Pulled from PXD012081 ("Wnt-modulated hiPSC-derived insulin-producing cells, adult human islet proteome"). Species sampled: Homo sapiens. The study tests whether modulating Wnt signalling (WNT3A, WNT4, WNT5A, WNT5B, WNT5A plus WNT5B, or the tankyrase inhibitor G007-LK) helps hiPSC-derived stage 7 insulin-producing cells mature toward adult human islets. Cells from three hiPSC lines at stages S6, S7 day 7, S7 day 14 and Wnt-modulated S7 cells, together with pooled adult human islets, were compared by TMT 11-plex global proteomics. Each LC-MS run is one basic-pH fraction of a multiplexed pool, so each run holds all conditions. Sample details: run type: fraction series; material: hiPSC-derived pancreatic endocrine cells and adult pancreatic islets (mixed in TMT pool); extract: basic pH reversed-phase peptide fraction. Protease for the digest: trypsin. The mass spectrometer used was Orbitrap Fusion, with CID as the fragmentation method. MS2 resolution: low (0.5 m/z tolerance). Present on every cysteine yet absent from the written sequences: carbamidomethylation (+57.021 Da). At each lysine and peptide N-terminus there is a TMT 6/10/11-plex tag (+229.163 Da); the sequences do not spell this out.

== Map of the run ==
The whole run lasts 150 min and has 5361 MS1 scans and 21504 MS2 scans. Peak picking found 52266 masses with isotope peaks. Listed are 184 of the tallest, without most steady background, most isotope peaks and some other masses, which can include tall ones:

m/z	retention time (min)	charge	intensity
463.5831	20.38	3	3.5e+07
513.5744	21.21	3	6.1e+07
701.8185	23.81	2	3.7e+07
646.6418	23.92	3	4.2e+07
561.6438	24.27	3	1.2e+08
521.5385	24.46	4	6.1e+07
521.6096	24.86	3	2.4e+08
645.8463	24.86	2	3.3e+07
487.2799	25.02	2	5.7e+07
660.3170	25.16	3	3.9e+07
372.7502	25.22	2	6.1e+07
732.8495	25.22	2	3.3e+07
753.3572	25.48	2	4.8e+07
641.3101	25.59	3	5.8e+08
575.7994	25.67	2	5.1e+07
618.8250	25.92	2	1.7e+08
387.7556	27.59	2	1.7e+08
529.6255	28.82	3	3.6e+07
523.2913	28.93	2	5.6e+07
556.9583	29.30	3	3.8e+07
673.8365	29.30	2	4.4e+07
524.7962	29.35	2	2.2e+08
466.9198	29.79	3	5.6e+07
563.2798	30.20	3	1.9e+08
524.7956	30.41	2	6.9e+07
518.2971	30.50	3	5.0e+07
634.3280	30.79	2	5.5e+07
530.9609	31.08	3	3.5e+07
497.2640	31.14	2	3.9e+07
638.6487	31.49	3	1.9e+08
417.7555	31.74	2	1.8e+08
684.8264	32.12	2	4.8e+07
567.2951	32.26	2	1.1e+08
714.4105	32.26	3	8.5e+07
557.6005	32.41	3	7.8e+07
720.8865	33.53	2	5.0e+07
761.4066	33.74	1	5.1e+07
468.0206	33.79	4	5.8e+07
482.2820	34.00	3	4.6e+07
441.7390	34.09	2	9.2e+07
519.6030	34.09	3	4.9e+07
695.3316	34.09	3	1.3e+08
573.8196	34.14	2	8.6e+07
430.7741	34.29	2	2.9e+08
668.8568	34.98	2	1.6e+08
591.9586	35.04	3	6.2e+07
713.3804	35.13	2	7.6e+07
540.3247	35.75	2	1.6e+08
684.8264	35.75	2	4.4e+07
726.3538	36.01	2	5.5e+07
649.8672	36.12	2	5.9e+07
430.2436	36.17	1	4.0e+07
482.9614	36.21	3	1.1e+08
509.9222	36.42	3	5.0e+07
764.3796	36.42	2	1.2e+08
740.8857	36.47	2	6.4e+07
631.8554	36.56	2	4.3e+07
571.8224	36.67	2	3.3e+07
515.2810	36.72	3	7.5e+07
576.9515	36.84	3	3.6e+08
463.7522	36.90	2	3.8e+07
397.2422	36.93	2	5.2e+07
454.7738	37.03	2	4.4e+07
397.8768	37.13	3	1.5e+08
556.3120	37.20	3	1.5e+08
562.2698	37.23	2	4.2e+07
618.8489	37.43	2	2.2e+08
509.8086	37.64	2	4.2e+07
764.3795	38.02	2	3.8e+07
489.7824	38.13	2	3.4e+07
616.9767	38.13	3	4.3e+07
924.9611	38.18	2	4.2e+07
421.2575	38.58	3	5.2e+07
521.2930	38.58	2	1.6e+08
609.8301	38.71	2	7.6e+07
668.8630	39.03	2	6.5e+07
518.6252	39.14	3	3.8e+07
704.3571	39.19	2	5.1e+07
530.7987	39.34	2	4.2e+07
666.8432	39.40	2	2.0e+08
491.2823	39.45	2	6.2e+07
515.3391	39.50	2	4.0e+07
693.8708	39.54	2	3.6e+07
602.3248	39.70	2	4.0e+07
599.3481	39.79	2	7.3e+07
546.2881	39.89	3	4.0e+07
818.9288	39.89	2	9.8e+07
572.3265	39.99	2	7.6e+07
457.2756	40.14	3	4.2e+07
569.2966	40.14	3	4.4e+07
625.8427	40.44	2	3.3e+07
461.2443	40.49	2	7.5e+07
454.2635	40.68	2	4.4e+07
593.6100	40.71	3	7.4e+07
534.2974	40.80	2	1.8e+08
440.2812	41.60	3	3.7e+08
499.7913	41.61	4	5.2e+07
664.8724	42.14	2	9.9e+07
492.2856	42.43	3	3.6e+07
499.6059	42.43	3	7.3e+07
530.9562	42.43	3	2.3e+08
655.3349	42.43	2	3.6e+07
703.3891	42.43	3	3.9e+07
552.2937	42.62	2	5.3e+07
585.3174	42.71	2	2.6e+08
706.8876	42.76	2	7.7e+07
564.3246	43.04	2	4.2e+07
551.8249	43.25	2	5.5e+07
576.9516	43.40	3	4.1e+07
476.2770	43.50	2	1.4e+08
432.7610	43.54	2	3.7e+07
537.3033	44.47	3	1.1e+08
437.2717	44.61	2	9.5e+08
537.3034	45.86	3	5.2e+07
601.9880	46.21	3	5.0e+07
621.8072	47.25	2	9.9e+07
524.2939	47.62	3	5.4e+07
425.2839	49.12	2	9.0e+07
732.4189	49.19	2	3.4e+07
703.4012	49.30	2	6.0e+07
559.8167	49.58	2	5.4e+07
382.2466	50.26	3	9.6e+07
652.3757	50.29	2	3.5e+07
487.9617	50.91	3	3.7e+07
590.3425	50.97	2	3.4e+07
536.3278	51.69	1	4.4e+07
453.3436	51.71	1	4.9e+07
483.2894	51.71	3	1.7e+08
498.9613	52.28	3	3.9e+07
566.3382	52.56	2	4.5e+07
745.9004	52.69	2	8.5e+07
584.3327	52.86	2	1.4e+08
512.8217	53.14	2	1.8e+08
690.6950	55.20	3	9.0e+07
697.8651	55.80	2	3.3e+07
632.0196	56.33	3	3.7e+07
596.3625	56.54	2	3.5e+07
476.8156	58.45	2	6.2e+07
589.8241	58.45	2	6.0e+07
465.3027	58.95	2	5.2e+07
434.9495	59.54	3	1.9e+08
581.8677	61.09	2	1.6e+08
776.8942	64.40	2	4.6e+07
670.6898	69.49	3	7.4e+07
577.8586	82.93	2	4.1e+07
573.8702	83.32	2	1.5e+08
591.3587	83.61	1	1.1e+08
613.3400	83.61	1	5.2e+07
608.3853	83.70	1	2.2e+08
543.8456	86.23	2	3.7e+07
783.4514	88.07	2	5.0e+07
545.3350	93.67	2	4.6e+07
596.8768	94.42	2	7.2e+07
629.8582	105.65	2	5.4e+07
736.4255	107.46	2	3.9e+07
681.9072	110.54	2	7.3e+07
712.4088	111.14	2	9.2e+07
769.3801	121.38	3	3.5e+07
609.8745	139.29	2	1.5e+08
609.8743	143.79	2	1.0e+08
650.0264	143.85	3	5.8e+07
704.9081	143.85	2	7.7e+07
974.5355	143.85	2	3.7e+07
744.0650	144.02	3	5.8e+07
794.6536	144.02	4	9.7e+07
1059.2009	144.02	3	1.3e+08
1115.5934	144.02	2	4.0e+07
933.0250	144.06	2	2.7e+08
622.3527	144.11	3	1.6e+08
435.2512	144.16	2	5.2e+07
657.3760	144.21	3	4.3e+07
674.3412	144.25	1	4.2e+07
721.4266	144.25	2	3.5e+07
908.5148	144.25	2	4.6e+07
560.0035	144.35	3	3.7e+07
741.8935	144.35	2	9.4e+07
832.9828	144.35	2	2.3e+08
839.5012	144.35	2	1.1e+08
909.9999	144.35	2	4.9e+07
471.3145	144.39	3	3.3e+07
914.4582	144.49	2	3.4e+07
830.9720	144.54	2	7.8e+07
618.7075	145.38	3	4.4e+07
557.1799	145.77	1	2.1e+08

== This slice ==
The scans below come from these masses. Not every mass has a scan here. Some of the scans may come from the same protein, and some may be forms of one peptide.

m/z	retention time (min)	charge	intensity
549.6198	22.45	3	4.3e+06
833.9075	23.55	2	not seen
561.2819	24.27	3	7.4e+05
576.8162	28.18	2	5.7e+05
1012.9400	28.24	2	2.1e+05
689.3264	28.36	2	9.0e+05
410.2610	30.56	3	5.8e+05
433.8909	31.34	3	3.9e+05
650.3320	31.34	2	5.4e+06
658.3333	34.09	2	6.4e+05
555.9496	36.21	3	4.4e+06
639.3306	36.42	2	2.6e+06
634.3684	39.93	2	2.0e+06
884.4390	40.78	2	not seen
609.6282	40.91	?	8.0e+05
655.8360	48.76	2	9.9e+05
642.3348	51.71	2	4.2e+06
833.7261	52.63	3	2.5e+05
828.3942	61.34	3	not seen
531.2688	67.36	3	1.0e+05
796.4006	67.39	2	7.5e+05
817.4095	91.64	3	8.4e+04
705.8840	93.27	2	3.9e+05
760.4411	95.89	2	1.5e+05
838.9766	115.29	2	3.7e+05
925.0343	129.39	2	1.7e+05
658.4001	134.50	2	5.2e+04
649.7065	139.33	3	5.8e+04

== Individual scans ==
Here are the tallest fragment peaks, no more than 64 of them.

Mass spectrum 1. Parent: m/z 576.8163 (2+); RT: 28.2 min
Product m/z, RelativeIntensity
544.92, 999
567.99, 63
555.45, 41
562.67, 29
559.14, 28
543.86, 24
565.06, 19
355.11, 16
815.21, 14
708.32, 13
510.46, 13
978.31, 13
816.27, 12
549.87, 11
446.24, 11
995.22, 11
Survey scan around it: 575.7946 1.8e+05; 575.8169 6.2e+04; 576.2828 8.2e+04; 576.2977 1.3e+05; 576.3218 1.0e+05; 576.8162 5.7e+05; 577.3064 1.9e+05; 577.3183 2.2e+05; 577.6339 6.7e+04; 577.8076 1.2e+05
Fragment assignments: 567.99 is precursor-H2O++
Possible identities: {"SM(+15.99)SSGGILR": "toss-up, 60%"}

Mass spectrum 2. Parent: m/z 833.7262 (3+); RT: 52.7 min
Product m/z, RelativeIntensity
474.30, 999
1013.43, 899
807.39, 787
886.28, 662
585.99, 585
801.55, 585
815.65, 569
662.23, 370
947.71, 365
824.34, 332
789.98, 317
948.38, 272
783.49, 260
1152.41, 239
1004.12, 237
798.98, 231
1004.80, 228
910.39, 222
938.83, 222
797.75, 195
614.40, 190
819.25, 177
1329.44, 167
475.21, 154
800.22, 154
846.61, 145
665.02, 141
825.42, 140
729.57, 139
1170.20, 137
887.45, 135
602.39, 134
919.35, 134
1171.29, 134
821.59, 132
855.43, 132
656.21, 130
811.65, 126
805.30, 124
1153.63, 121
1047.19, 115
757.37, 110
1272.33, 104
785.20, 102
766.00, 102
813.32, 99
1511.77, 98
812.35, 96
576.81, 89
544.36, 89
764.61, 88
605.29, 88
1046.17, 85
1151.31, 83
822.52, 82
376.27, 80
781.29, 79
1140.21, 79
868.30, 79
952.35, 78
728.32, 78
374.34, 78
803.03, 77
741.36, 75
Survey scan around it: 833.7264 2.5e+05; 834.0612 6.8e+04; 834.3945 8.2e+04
Fragment assignments: 474.30 is y4, 662.23 is y6 +GM, 1170.20 is y11, 614.40 is y12++ +G, 807.39 is y16++, 374.34 is b2 +GS, 728.32 is b6, 785.20 is b7 +G, 1272.33 is b12, 1329.44 is b13 +G, 798.98 is b16++ +PP(+15.99)G, 855.43 is b17++ +L, 919.35 is b18++ +Q, 947.71 is b19++ +G, 1013.43 is b20++ +M, 1152.41 is y11-H2O, 868.30 is b8-H2O, 910.39 is b18-H2O++, 938.83 is b19-H2O++, 585.99 is y11++ or b11++, 605.29 is y5 or y12-H2O++, 665.02 is y13++ or b13++, 789.98 is y7 or b16-H2O++, 886.28 is b8 or y18++, 475.21 is y4 M+1
Possible identities: {"GSP(+15.99)GPSGTP(+15.99)GDTGPP(+15.99)GLQGMP(+15.99)GER": "likely, 65%"}

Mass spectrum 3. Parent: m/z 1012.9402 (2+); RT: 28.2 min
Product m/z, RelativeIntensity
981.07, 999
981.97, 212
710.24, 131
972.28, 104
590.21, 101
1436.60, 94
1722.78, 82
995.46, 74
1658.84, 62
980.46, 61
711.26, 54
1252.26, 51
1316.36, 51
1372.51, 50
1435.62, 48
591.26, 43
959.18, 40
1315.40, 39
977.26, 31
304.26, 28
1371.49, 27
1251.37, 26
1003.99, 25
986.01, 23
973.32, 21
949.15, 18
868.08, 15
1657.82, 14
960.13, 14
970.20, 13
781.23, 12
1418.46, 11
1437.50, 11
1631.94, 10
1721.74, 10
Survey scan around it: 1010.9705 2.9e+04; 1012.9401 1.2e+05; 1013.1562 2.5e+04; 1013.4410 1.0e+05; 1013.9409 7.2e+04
Fragment assignments: 304.26 is y2 +ER, 590.21 is y5 +GND, 1315.40 is y11, 710.24 is b4, 1435.62 is b10, 1721.74 is b13 +GND, 1003.99 is precursor-H2O++, 591.26 is y5 M+1, 711.26 is b4 M+1
Possible identities: {"TYTDAM(+15.99)QTYN(+0.98)GNDER": "likely, 75%"}

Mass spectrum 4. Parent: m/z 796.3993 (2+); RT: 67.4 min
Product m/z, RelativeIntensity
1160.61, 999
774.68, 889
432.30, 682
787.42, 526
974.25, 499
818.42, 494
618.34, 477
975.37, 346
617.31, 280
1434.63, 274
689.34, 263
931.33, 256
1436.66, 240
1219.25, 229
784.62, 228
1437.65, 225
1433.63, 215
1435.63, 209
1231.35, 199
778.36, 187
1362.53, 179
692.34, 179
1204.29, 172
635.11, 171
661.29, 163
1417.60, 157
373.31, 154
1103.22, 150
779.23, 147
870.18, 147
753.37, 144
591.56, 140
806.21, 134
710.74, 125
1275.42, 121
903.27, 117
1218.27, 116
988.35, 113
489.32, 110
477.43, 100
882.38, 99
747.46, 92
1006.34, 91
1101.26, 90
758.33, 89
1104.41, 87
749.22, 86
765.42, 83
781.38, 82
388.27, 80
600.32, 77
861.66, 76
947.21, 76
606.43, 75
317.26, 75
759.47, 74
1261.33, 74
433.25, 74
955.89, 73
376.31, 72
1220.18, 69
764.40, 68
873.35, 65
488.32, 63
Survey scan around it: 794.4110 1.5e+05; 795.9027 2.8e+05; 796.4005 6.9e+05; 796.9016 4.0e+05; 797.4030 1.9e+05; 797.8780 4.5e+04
Fragment assignments: 432.30 is y3 +AWR, 661.29 is y6 +GGD, 774.68 is y7 +L, 903.27 is y8 +E, 974.25 is y9 +A, 1275.42 is y12 +ATE, 317.26 is b1 +S, 388.27 is b2 +A, 489.32 is b3 +T, 618.34 is b4 +E, 689.34 is b5 +A, 818.42 is b6 +E, 931.33 is b7 +L, 988.35 is b8 +G, 1160.61 is b10 +GD, 1417.60 is b12 +AW, 600.32 is b4-H2O, 787.42 is precursor-H2O++, 433.25 is y3 M+1, 975.37 is y9 M+1
Possible identities: {"SATEAELGGDAWR": "near certain, 99%"}

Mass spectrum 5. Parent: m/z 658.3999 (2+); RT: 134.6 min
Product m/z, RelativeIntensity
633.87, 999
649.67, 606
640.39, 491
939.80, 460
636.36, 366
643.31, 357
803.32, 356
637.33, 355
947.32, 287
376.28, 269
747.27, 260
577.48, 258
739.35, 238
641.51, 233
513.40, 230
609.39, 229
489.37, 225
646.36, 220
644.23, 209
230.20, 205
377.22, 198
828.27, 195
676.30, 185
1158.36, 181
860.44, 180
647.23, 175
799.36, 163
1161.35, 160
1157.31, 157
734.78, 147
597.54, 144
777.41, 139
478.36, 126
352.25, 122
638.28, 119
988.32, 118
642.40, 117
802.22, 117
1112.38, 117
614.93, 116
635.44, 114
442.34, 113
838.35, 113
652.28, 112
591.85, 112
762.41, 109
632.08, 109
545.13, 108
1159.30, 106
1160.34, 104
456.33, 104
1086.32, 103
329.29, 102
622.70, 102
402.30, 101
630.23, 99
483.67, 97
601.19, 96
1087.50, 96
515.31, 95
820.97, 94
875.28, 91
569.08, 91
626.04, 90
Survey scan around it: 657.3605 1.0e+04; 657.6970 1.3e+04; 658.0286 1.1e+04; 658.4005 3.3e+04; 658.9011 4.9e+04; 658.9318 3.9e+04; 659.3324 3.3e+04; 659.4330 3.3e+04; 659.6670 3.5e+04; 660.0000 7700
Fragment assignments: 456.33 is y4, 569.08 is y5 +I, 640.39 is y6 +A, 739.35 is y7 +V, 838.35 is y8 +V, 939.80 is y9 +T, 478.36 is b2 +FT, 676.30 is b4 +VV, 747.27 is b5 +A, 860.44 is b6 +I, 947.32 is b7 +S, 649.67 is precursor-H2O++, 641.51 is y6 M+1
Possible identities: {"FTVVAISPPR": "near certain, 99%"}

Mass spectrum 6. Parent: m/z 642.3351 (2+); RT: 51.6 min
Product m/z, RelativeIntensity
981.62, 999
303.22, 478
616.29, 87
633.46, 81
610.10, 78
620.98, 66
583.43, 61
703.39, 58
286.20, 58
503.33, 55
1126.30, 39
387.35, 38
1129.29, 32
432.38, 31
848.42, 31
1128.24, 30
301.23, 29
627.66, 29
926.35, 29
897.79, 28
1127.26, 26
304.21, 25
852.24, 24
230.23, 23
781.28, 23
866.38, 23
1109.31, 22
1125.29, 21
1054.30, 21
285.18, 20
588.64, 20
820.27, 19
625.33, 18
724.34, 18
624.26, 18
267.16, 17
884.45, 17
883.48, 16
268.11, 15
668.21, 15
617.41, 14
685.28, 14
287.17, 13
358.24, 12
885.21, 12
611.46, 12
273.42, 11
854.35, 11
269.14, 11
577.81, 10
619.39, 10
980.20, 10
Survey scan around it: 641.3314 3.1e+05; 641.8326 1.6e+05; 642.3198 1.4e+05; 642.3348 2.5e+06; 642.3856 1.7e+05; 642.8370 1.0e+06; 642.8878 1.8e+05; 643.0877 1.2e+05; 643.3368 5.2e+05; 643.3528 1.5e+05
Fragment assignments: 303.22 is y2 +QR, 781.28 is y6, 301.23 is b1 +A, 432.38 is b2 +M, 503.33 is b3 +A, 616.29 is b4 +L, 703.39 is b5 +S, 866.38 is b6 +Y, 981.62 is b7 +D, 285.18 is y2-H2O, 286.20 is y2-NH3, 848.42 is b6-H2O, 633.46 is precursor-H2O++, 617.41 is b4 M+1
Possible identities: {"AMALSYDQR": "near certain, 99%"}

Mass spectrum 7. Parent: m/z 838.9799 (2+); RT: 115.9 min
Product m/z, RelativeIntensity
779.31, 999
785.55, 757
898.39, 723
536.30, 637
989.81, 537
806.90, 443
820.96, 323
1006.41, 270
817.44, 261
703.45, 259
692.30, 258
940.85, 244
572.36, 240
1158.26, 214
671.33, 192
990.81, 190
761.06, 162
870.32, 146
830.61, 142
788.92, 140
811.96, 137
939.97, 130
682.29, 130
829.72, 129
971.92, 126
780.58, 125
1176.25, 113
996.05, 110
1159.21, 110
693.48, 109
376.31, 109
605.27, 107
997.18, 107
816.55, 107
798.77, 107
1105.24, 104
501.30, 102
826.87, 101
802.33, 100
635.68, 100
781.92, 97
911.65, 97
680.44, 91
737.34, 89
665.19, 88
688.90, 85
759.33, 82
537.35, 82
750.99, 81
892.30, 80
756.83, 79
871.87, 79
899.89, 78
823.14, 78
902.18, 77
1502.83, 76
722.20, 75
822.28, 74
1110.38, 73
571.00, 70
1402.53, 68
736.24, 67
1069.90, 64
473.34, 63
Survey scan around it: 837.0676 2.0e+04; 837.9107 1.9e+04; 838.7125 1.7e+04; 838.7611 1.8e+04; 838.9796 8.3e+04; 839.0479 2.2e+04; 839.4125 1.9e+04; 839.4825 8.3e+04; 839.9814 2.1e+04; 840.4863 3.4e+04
Fragment assignments: 682.29 is y6, 779.31 is y7 +P, 892.30 is y8 +I, 1006.41 is y9 +N, 501.30 is b3 +GTL, 572.36 is b4 +A, 671.33 is b5 +V, 785.55 is b6 +N, 898.39 is b7 +I, 1502.83 is b13, 665.19 is y6-NH3, 473.34 is a3, 829.72 is precursor-H2O++
Possible identities: {"GTLAVNIPPPPTDR": "near certain, 99%"}

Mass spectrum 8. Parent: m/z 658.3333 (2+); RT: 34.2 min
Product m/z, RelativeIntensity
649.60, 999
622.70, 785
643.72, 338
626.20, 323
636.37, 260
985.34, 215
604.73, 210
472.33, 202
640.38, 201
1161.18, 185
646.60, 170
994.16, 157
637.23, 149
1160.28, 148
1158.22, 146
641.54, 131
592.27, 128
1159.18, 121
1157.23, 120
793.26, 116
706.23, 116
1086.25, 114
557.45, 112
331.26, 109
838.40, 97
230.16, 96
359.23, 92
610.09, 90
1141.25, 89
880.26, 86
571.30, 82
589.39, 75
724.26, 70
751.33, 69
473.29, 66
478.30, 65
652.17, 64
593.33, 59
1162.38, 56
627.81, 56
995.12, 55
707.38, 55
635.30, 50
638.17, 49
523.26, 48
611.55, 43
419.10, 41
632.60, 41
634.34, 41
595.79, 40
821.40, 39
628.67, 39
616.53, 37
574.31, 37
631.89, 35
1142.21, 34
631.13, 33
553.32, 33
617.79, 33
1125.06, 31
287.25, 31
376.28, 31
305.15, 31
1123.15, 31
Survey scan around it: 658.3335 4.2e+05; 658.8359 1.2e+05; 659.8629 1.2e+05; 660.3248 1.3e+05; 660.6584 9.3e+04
Fragment assignments: 523.26 is y4, 610.09 is y5 +S, 724.26 is y6 +N, 838.40 is y7 +N, 985.34 is y8 +F, 331.26 is b1 +T, 478.30 is b2 +F, 592.27 is b3 +N, 706.23 is b4 +N, 793.26 is b5 +S, 880.26 is b6 +S, 994.16 is b7 +N, 1141.25 is b8 +F, 305.15 is y2-NH3, 419.10 is y3-NH3, 821.40 is y7-NH3, 574.31 is b3-H2O, 649.60 is precursor-H2O++, 593.33 is b3 M+1, 707.38 is b4 M+1, 995.12 is b7 M+1, 1142.21 is b8 M+1
Possible identities: {"TFNNSSNFR": "near certain, 99%"}

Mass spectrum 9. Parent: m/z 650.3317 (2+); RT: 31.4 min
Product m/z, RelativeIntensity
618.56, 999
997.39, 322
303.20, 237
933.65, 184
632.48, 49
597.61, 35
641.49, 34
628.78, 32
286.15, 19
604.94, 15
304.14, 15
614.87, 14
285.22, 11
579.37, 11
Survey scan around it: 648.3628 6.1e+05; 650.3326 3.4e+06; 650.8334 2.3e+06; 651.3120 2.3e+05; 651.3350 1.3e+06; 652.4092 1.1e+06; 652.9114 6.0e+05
Relative to scan 6, the neutral mass is about 15.99 Da heavier. The peaks in common include scan 6's y2. Moved by the same mass: that scan's b4 to 632.48, b7 to 997.39.
Fragment assignments: 303.20 is y2 +QR, 632.48 is b4, 997.39 is b7 +SYD, 285.22 is y2-H2O, 641.49 is precursor-H2O++
Possible identities: {"AM(+15.99)ALSYDQR": "very likely, 90%"}

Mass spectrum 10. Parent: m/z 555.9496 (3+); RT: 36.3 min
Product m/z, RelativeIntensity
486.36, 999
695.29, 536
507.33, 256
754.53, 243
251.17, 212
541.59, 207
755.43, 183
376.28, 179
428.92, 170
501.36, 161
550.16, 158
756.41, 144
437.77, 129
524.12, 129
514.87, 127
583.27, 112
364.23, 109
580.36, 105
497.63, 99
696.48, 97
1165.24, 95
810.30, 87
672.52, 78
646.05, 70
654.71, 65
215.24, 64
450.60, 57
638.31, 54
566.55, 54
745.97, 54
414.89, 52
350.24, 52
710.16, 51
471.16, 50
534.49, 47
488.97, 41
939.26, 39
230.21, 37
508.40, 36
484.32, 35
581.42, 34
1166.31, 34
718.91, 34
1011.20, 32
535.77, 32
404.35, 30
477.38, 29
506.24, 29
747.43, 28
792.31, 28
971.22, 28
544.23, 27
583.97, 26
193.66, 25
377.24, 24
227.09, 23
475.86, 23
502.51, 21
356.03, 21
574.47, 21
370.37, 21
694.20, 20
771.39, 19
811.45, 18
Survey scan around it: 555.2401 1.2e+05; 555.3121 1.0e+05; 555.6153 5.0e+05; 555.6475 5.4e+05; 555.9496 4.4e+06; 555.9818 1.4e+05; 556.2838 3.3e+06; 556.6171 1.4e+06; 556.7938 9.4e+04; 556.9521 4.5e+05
Fragment assignments: 376.28 is y1 +K, 507.33 is y2 +M, 638.31 is y3 +M, 695.29 is y4 +G, 810.30 is y5 +D, 583.27 is y8++ +PEE, 193.66 is b1++ +R, 501.36 is b2 +D, 251.17 is b2++, 364.23 is b4++ +PE, 428.92 is b5++ +E, 486.36 is b6++ +D, 514.87 is b7++ +G, 484.32 is b2-NH3, 580.36 is b8++ or b3-H2O, 550.16 is precursor-H2O+++, 377.24 is y1 M+1, 502.51 is b2 M+1, 508.40 is y2 M+1, 696.48 is y4 M+1, 811.45 is y5 M+1
Possible identities: {"RDPEEDGMMK": "near certain, 99%"}

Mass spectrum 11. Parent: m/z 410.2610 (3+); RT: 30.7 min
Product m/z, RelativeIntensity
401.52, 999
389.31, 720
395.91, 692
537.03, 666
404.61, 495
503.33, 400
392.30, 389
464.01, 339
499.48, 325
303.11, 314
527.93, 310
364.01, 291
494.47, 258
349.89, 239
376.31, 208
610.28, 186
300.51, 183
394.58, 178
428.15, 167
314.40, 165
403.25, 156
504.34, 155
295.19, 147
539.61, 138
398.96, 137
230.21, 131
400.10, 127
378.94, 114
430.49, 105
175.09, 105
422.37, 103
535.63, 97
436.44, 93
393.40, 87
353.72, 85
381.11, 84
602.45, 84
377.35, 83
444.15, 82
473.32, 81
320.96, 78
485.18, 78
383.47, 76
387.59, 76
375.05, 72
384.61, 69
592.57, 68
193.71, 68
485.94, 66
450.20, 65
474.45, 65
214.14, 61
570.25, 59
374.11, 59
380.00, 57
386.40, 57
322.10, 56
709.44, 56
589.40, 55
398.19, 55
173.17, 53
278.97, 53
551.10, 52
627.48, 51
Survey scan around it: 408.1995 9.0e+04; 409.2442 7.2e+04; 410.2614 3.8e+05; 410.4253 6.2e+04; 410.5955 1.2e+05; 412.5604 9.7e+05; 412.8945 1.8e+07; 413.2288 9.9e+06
Fragment assignments: 175.09 is y1 +R, 303.11 is y3 +AG, 503.33 is y5 +TV, 602.45 is y6 +V, 422.37 is y9++ +VAA, 386.40 is b1 +R, 627.48 is b4 +VAA, 314.40 is b4++, 464.01 is b7++ +VTV, 499.48 is b8++ +A, 527.93 is b9++ +G, 214.14 is y2-H2O, 364.01 is b5++ or y8-H2O++, 404.61 is precursor-H2O+++, 504.34 is y5 M+1
Possible identities: {"RVAAVTVAGR": "near certain, 99%"}

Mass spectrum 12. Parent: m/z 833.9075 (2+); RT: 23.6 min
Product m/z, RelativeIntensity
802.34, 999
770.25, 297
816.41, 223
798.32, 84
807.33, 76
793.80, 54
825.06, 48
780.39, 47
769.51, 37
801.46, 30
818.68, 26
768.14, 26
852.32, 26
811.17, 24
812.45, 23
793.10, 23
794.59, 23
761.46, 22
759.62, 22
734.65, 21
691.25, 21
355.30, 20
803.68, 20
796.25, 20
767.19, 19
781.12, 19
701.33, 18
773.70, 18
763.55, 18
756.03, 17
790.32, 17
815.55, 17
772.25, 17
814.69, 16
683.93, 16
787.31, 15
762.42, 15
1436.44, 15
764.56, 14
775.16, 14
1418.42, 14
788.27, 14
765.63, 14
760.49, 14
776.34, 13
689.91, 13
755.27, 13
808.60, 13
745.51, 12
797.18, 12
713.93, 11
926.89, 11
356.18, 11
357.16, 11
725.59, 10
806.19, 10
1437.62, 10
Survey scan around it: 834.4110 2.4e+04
Fragment assignments: none made
Possible identities: unknown

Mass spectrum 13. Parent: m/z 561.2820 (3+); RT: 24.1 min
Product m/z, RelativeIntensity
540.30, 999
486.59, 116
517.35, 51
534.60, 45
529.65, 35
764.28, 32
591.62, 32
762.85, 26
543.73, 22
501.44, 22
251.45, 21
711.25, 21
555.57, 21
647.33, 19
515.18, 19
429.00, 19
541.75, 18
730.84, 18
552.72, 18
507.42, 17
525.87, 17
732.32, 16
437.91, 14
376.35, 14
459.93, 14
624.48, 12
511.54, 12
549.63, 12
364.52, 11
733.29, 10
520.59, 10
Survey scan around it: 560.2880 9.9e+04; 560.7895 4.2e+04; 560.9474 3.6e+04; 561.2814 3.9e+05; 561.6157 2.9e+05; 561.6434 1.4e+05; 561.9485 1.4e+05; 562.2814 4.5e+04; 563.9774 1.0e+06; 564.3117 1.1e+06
Against scan 10, this peptide measures about 16.00 Da heavier. The peaks in common include that scan's b2, b2++ and b6++. Moved by the same mass, divided by the ion's charge: scan 10's y4 to 711.25, y8++ to 591.62.
Fragment assignments: 711.25 is y4, 591.62 is y8++, 501.44 is b2 +RD, 251.45 is b2++, 486.59 is b6++, 555.57 is precursor-H2O+++
Possible identities: {"RDPEEDGM(+15.99)MK": "very likely, 85%", "RDPEEDGMM(+15.99)K": "long shot, 15%"}

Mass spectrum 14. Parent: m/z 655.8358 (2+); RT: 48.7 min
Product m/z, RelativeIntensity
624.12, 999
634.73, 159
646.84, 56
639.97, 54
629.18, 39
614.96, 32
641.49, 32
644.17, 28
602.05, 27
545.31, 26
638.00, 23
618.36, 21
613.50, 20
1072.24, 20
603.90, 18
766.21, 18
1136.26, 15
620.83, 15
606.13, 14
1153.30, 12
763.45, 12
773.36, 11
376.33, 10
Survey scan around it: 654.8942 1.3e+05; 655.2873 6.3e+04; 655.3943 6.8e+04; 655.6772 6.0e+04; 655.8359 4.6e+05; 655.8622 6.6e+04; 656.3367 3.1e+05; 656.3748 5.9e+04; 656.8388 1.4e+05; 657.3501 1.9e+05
Fragment assignments: 545.31 is b3 +TTL, 773.36 is b5 +PM, 624.12 is b4-H2O, 646.84 is precursor-H2O++
Possible identities: {"TTLPMTM(+15.99)DR": "likely, 80%", "TTLPM(+15.99)TMDR": "long shot, 10%"}

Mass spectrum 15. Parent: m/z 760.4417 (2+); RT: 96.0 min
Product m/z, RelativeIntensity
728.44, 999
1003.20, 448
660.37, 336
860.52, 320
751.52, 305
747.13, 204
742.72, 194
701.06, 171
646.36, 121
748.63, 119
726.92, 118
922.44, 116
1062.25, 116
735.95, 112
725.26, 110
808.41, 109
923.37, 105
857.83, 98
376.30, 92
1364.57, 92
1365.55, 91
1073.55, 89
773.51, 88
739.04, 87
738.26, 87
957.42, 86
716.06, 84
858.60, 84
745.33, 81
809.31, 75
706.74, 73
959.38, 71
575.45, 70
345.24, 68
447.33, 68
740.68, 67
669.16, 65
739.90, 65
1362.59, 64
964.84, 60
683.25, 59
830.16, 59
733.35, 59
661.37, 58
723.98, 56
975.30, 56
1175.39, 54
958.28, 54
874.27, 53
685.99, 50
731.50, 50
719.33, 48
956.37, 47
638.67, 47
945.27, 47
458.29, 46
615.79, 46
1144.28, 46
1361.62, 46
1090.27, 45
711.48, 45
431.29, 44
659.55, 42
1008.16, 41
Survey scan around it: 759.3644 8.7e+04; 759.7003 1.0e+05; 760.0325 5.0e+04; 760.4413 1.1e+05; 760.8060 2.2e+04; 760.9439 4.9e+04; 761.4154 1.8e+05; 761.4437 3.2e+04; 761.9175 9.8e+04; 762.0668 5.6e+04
Fragment assignments: 376.30 is y1 +K, 447.33 is y2 +A, 575.45 is y3 +Q, 646.36 is y4 +A, 860.52 is y6 +LT, 345.24 is b1 +D, 458.29 is b2 +L, 660.37 is b4 +SD, 773.51 is b5 +L, 1073.55 is b8 +TAQ, 751.52 is precursor-H2O++, 661.37 is b4 M+1
Possible identities: {"DLSDLTAQAK": "near certain, 99%"}

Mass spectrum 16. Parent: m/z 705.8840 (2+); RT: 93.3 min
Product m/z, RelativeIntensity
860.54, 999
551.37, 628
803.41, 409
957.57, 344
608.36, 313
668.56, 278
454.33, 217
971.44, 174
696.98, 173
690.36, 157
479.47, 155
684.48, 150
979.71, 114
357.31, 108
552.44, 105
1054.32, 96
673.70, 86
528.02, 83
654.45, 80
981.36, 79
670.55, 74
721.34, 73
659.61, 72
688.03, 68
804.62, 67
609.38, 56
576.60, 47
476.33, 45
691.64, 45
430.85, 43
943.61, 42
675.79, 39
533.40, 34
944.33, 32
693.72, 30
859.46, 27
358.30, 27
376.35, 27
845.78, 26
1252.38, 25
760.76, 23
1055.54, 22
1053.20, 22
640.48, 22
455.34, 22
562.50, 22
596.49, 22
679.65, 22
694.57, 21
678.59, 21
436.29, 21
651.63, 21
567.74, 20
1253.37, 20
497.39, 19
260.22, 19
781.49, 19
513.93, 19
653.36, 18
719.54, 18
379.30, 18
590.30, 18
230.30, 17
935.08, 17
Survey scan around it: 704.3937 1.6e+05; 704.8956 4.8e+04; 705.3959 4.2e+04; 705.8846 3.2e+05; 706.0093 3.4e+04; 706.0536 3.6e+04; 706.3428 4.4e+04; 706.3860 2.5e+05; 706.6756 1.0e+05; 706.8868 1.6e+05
Fragment assignments: 260.22 is y3 +PSG, 357.31 is y4 +P, 454.33 is y5 +P, 551.37 is y6 +P, 608.36 is y7 +G, 721.34 is y8 +L, 690.36 is b5, 803.41 is b6 +L, 860.54 is b7 +G, 957.57 is b8 +P, 436.29 is y5-H2O, 533.40 is y6-H2O, 590.30 is y7-H2O, 696.98 is precursor-H2O++, 455.34 is y5 M+1, 552.44 is y6 M+1, 609.38 is y7 M+1
Possible identities: {"QAGGFLGPPPPSG": "near certain, 99%"}

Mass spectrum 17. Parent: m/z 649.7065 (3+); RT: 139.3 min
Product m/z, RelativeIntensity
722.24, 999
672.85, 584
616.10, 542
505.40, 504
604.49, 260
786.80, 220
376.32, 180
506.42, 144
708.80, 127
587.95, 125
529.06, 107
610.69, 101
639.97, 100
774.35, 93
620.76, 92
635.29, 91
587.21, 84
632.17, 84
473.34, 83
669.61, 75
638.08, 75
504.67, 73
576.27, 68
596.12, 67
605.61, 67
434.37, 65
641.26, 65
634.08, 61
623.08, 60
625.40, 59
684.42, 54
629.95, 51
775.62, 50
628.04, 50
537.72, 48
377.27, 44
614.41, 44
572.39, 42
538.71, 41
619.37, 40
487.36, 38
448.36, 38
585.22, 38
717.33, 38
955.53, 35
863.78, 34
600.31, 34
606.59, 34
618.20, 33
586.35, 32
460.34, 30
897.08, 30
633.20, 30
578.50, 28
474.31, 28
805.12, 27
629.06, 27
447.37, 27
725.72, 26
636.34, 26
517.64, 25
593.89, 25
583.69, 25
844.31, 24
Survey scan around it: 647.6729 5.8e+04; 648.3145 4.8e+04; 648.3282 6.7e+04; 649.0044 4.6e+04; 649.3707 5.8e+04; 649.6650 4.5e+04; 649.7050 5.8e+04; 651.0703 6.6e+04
Fragment assignments: 376.32 is y1 +K, 505.40 is y2 +E, 604.49 is y3 +V, 774.35 is y5 +GL, 632.17 is y9++, 684.42 is b4, 473.34 is b6++ +CT, 616.10 is b9++ +EVG, 672.85 is b10++ +L, 722.24 is b11++ +V, 786.80 is b12++ +E, 529.06 is b7-H2O++, 587.21 is b8++ or y3-NH3, 377.27 is y1 M+1, 506.42 is y2 M+1, 605.61 is y3 M+1
Possible identities: {"NLQVCTEVGLVEK": "near certain, 99%"}

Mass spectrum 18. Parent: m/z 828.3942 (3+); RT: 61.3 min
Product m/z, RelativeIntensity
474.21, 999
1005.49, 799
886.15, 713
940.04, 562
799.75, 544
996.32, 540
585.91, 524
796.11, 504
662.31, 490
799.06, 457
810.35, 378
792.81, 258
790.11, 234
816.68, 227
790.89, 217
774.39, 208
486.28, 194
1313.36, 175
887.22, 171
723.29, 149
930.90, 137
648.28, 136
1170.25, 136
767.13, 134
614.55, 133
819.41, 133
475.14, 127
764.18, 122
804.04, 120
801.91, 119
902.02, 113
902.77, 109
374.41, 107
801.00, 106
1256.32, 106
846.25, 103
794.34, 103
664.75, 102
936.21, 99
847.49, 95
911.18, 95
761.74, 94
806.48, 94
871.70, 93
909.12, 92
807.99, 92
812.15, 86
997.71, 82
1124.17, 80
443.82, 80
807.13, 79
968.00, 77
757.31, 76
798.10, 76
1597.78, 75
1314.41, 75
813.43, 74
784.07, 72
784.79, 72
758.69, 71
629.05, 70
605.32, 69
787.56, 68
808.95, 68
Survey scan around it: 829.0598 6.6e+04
Fragment assignments: 474.21 is y4, 662.31 is y6 +GM, 790.11 is y7 +Q, 1170.25 is y11, 585.91 is y11++, 614.55 is y12++ +G, 664.75 is y13++ +T, 799.75 is y16++ +PGD, 886.15 is b8, 1256.32 is b12, 629.05 is b12++, 1313.36 is b13 +G, 911.18 is b18++, 940.04 is b19++ +G, 1005.49 is b20++ +M, 767.13 is b7-H2O, 648.28 is b13-H2O++, 930.90 is b19-H2O++, 996.32 is b20-H2O++, 757.31 is a7, 475.14 is y4 M+1, 887.22 is b8 M+1, 1314.41 is b13 M+1
Possible identities: {"GSP(+15.99)GPSGTPGDTGPP(+15.99)GLQGMP(+15.99)GER": "long shot, 35%"}

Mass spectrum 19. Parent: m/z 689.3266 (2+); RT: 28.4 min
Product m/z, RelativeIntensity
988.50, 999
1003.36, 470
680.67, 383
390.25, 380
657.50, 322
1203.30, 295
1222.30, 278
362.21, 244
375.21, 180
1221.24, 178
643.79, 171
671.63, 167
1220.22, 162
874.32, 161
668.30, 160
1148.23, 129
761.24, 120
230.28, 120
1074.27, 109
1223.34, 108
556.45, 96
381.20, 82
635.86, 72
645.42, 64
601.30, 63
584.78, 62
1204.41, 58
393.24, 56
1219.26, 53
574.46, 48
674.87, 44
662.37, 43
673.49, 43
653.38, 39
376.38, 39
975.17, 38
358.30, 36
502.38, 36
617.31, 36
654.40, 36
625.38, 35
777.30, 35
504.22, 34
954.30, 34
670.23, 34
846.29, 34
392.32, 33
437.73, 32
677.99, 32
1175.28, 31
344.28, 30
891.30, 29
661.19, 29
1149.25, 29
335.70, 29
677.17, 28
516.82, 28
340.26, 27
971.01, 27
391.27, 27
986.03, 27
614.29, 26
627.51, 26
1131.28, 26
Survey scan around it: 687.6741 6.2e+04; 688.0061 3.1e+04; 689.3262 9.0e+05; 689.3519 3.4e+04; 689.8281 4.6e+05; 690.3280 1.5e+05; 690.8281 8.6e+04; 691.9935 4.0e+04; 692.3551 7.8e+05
Fragment assignments: 375.21 is y3 +AER, 504.22 is y4 +E, 617.31 is y5 +L, 777.30 is y6 +C, 891.30 is y7 +N, 988.50 is y8 +P, 390.25 is b1 +C, 601.30 is b3 +PN, 761.24 is b4 +C, 874.32 is b5 +L, 1003.36 is b6 +E, 1074.27 is b7 +A, 1203.30 is b8 +E, 362.21 is a1, 846.29 is a5, 680.67 is precursor-H2O++, 376.38 is y3 M+1, 391.27 is b1 M+1, 1204.41 is b8 M+1
Possible identities: {"CPNCLEAER": "near certain, 99%"}

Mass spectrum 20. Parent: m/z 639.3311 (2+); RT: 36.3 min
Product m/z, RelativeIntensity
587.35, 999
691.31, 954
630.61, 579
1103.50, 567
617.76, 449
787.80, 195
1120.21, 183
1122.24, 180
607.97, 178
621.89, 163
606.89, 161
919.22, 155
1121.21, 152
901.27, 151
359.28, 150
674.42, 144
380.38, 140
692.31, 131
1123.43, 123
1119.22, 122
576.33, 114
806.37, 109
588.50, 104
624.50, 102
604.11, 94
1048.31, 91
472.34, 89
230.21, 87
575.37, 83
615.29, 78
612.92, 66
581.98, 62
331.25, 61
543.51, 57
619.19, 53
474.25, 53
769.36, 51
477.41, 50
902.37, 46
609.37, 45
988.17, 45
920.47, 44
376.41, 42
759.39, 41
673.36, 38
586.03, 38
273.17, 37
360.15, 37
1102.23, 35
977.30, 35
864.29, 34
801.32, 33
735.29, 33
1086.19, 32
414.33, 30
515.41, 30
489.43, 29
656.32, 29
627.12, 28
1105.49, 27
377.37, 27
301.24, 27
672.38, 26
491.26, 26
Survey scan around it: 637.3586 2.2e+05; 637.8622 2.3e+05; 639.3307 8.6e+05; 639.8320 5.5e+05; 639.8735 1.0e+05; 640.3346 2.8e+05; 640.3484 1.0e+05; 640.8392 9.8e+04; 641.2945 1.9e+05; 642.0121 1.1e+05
Fragment assignments: 491.26 is y4, 604.11 is y5 +L, 691.31 is y6 +S, 806.37 is y7 +D, 919.22 is y8 +L, 359.28 is b1 +E, 472.34 is b2 +L, 587.35 is b3 +D, 674.42 is b4 +S, 901.27 is b6 +LN, 1103.50 is b8 +SD, 273.17 is y2-NH3, 474.25 is y4-NH3, 673.36 is y6-H2O, 656.32 is b4-H2O, 769.36 is b5-H2O, 331.25 is a1, 759.39 is a5, 630.61 is precursor-H2O++, 588.50 is b3 M+1, 692.31 is y6 M+1
Possible identities: {"ELDSLNSDR": "near certain, 99%"}

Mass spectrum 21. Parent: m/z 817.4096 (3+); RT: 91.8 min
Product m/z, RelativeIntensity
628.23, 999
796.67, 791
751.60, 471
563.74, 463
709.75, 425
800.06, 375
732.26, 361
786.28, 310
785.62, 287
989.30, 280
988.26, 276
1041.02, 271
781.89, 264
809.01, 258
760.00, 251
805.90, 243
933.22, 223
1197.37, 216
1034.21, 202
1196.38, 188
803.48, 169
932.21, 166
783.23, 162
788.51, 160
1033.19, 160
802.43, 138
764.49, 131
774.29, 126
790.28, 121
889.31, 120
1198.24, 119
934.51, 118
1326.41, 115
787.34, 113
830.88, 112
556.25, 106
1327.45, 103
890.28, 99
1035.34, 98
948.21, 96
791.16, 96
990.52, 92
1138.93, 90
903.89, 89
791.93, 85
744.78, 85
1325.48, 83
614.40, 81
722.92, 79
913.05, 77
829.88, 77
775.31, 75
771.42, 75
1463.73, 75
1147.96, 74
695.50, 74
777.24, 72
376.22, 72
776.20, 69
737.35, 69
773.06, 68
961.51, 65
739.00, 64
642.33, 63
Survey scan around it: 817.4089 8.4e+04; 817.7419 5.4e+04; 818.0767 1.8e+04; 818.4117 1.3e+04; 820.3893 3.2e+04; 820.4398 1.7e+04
Fragment assignments: 556.25 is y5, 774.29 is y7 +FA, 932.21 is y9 +GT, 1033.19 is y10 +T, 1196.38 is y11 +Y, 1325.48 is y12 +E, 732.26 is y13++ +H, 642.33 is b5, 889.31 is b7 +CS, 988.26 is b8 +V, 563.74 is b9++ +H, 628.23 is b10++ +E, 709.75 is b11++ +Y, 760.00 is b12++ +T, 788.51 is b13++ +G, 948.21 is b16++ +TFA, 1138.93 is b20++, 829.88 is b14-H2O++, 775.31 is y7 M+1
Possible identities: {"GLNGACSVHEYTGTFAGQPVR": "near certain, 99%"}

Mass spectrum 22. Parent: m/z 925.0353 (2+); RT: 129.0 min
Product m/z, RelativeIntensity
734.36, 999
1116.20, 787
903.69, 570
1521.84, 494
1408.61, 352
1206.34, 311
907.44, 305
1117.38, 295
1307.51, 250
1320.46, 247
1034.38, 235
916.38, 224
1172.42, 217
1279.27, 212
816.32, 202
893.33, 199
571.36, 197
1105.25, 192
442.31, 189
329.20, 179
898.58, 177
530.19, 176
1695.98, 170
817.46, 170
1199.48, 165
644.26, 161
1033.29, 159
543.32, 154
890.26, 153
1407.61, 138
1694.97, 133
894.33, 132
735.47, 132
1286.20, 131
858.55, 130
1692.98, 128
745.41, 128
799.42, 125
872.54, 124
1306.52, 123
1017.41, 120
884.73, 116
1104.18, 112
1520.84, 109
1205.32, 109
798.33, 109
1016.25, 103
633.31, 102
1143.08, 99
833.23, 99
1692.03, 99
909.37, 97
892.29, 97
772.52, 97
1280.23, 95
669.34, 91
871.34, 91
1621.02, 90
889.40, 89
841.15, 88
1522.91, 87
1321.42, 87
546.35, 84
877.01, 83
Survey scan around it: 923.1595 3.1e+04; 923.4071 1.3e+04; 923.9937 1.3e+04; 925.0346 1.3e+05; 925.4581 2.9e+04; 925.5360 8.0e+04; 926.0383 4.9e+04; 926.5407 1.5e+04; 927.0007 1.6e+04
Fragment assignments: 546.35 is y5, 633.31 is y6 +S, 833.23 is y8 +TV, 1033.29 is y10 +LS, 1205.32 is y12 +TA, 1306.52 is y13 +T, 1407.61 is y14 +T, 1520.84 is y15 +L, 329.20 is b1 +V, 442.31 is b2 +L, 543.32 is b3 +T, 644.26 is b4 +T, 745.41 is b5 +T, 816.32 is b6 +A, 798.33 is b6-H2O
Possible identities: {"VLTTTALSTVSSGVQR": "near certain, 99%"}

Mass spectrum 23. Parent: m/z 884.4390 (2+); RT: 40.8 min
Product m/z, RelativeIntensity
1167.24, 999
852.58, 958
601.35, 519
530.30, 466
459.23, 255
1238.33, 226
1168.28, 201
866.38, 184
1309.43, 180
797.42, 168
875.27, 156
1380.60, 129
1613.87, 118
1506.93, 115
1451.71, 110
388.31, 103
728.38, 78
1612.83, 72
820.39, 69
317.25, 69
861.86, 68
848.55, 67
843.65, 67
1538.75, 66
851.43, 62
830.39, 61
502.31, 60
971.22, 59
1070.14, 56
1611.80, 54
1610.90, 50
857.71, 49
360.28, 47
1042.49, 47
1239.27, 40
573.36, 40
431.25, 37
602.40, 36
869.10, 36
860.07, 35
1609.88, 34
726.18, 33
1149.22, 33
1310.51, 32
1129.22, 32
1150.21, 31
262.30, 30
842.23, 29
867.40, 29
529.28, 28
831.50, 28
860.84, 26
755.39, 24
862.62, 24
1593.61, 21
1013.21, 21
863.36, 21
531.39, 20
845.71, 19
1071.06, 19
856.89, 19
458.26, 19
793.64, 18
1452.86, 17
Fragment assignments: 262.30 is y2 +SR, 797.42 is y7, 1167.24 is y11, 1238.33 is y12 +A, 1309.43 is y13 +A, 1380.60 is y14 +A, 1451.71 is y15 +A, 317.25 is b1 +S, 388.31 is b2 +A, 459.23 is b3 +A, 530.30 is b4 +A, 601.35 is b5 +A, 755.39 is b7 +PG, 1042.49 is b10 +SEA, 1506.93 is b14, 1593.61 is b15 +S, 360.28 is a2, 431.25 is a3, 502.31 is a4, 573.36 is a5, 875.27 is precursor-H2O++, 531.39 is b4 M+1, 602.40 is b5 M+1, 1168.28 is y11 M+1, 1239.27 is y12 M+1, 1310.51 is y13 M+1, 1452.86 is y15 M+1
Possible identities: {"SAAAAPGSEASFTESR": "near certain, 99%"}

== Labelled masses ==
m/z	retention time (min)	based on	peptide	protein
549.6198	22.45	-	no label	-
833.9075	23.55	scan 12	no label	-
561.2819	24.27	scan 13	RDPEEDGM(+15.99)MK (site uncertain)	STAG2
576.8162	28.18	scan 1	SM(+15.99)SSGGILR (uncertain)	LRBA, if the peptide is right
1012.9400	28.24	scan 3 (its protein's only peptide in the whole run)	TYTDAM(+15.99)QTYN(+0.98)GNDER (uncertain)	TSPAN7, if the peptide is right (rests on one peptide)
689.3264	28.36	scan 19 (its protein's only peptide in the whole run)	CPNCLEAER	SP6 (rests on one peptide)
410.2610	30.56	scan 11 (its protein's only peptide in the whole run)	RVAAVTVAGR	DHX35 (rests on one peptide)
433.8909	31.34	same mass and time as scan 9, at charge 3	AM(+15.99)ALSYDQR	LRBA
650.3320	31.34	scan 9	AM(+15.99)ALSYDQR	LRBA
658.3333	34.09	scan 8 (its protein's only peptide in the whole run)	TFNNSSNFR	ZNF784 (rests on one peptide)
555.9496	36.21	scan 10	RDPEEDGMMK	STAG2
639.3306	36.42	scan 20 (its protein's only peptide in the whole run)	ELDSLNSDR	BDH1 (rests on one peptide)
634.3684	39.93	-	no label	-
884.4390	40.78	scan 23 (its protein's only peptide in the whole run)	SAAAAPGSEASFTESR	ZNF608 (rests on one peptide)
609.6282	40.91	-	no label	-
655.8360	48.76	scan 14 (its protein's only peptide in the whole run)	TTLPMTM(+15.99)DR (site uncertain)	PRTG (rests on one peptide)
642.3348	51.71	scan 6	AMALSYDQR	LRBA
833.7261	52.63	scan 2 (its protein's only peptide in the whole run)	GSP(+15.99)GPSGTP(+15.99)GDTGPP(+15.99)GLQGMP(+15.99)GER (uncertain)	COL5A2, if the peptide is right (rests on one peptide)
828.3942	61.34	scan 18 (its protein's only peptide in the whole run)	GSP(+15.99)GPSGTPGDTGPP(+15.99)GLQGMP(+15.99)GER (only a guess)	COL5A2, if the peptide is right (rests on one peptide)
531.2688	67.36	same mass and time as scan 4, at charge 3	SATEAELGGDAWR	TOP3B
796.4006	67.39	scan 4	SATEAELGGDAWR	TOP3B
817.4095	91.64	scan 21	GLNGACSVHEYTGTFAGQPVR	TOP3B
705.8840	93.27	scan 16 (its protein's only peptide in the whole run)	QAGGFLGPPPPSG	TMCO1 (rests on one peptide)
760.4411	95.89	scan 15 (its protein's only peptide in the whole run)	DLSDLTAQAK	CEP128 (rests on one peptide)
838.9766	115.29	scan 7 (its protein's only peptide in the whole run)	GTLAVNIPPPPTDR	TEX2 (rests on one peptide)
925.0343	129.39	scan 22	VLTTTALSTVSSGVQR	CLASP2
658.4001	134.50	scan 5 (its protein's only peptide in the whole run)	FTVVAISPPR	MGAT2 (rests on one peptide)
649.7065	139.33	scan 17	NLQVCTEVGLVEK	LRBA

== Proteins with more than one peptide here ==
- Scans 4 and 21: 2 peptides of DNA topoisomerase 3-beta-1 (TOP3B, O95985). These scans cover residues 31-51 and 395-407 of its 862 residues.
- Scans 6, 9 and 17: 2 peptides of Lipopolysaccharide-responsive and beige-like anchor protein (LRBA, P50851). These scans cover residues 124-136 and 2826-2834 of its 2863 residues. Scan 1 may belong here too.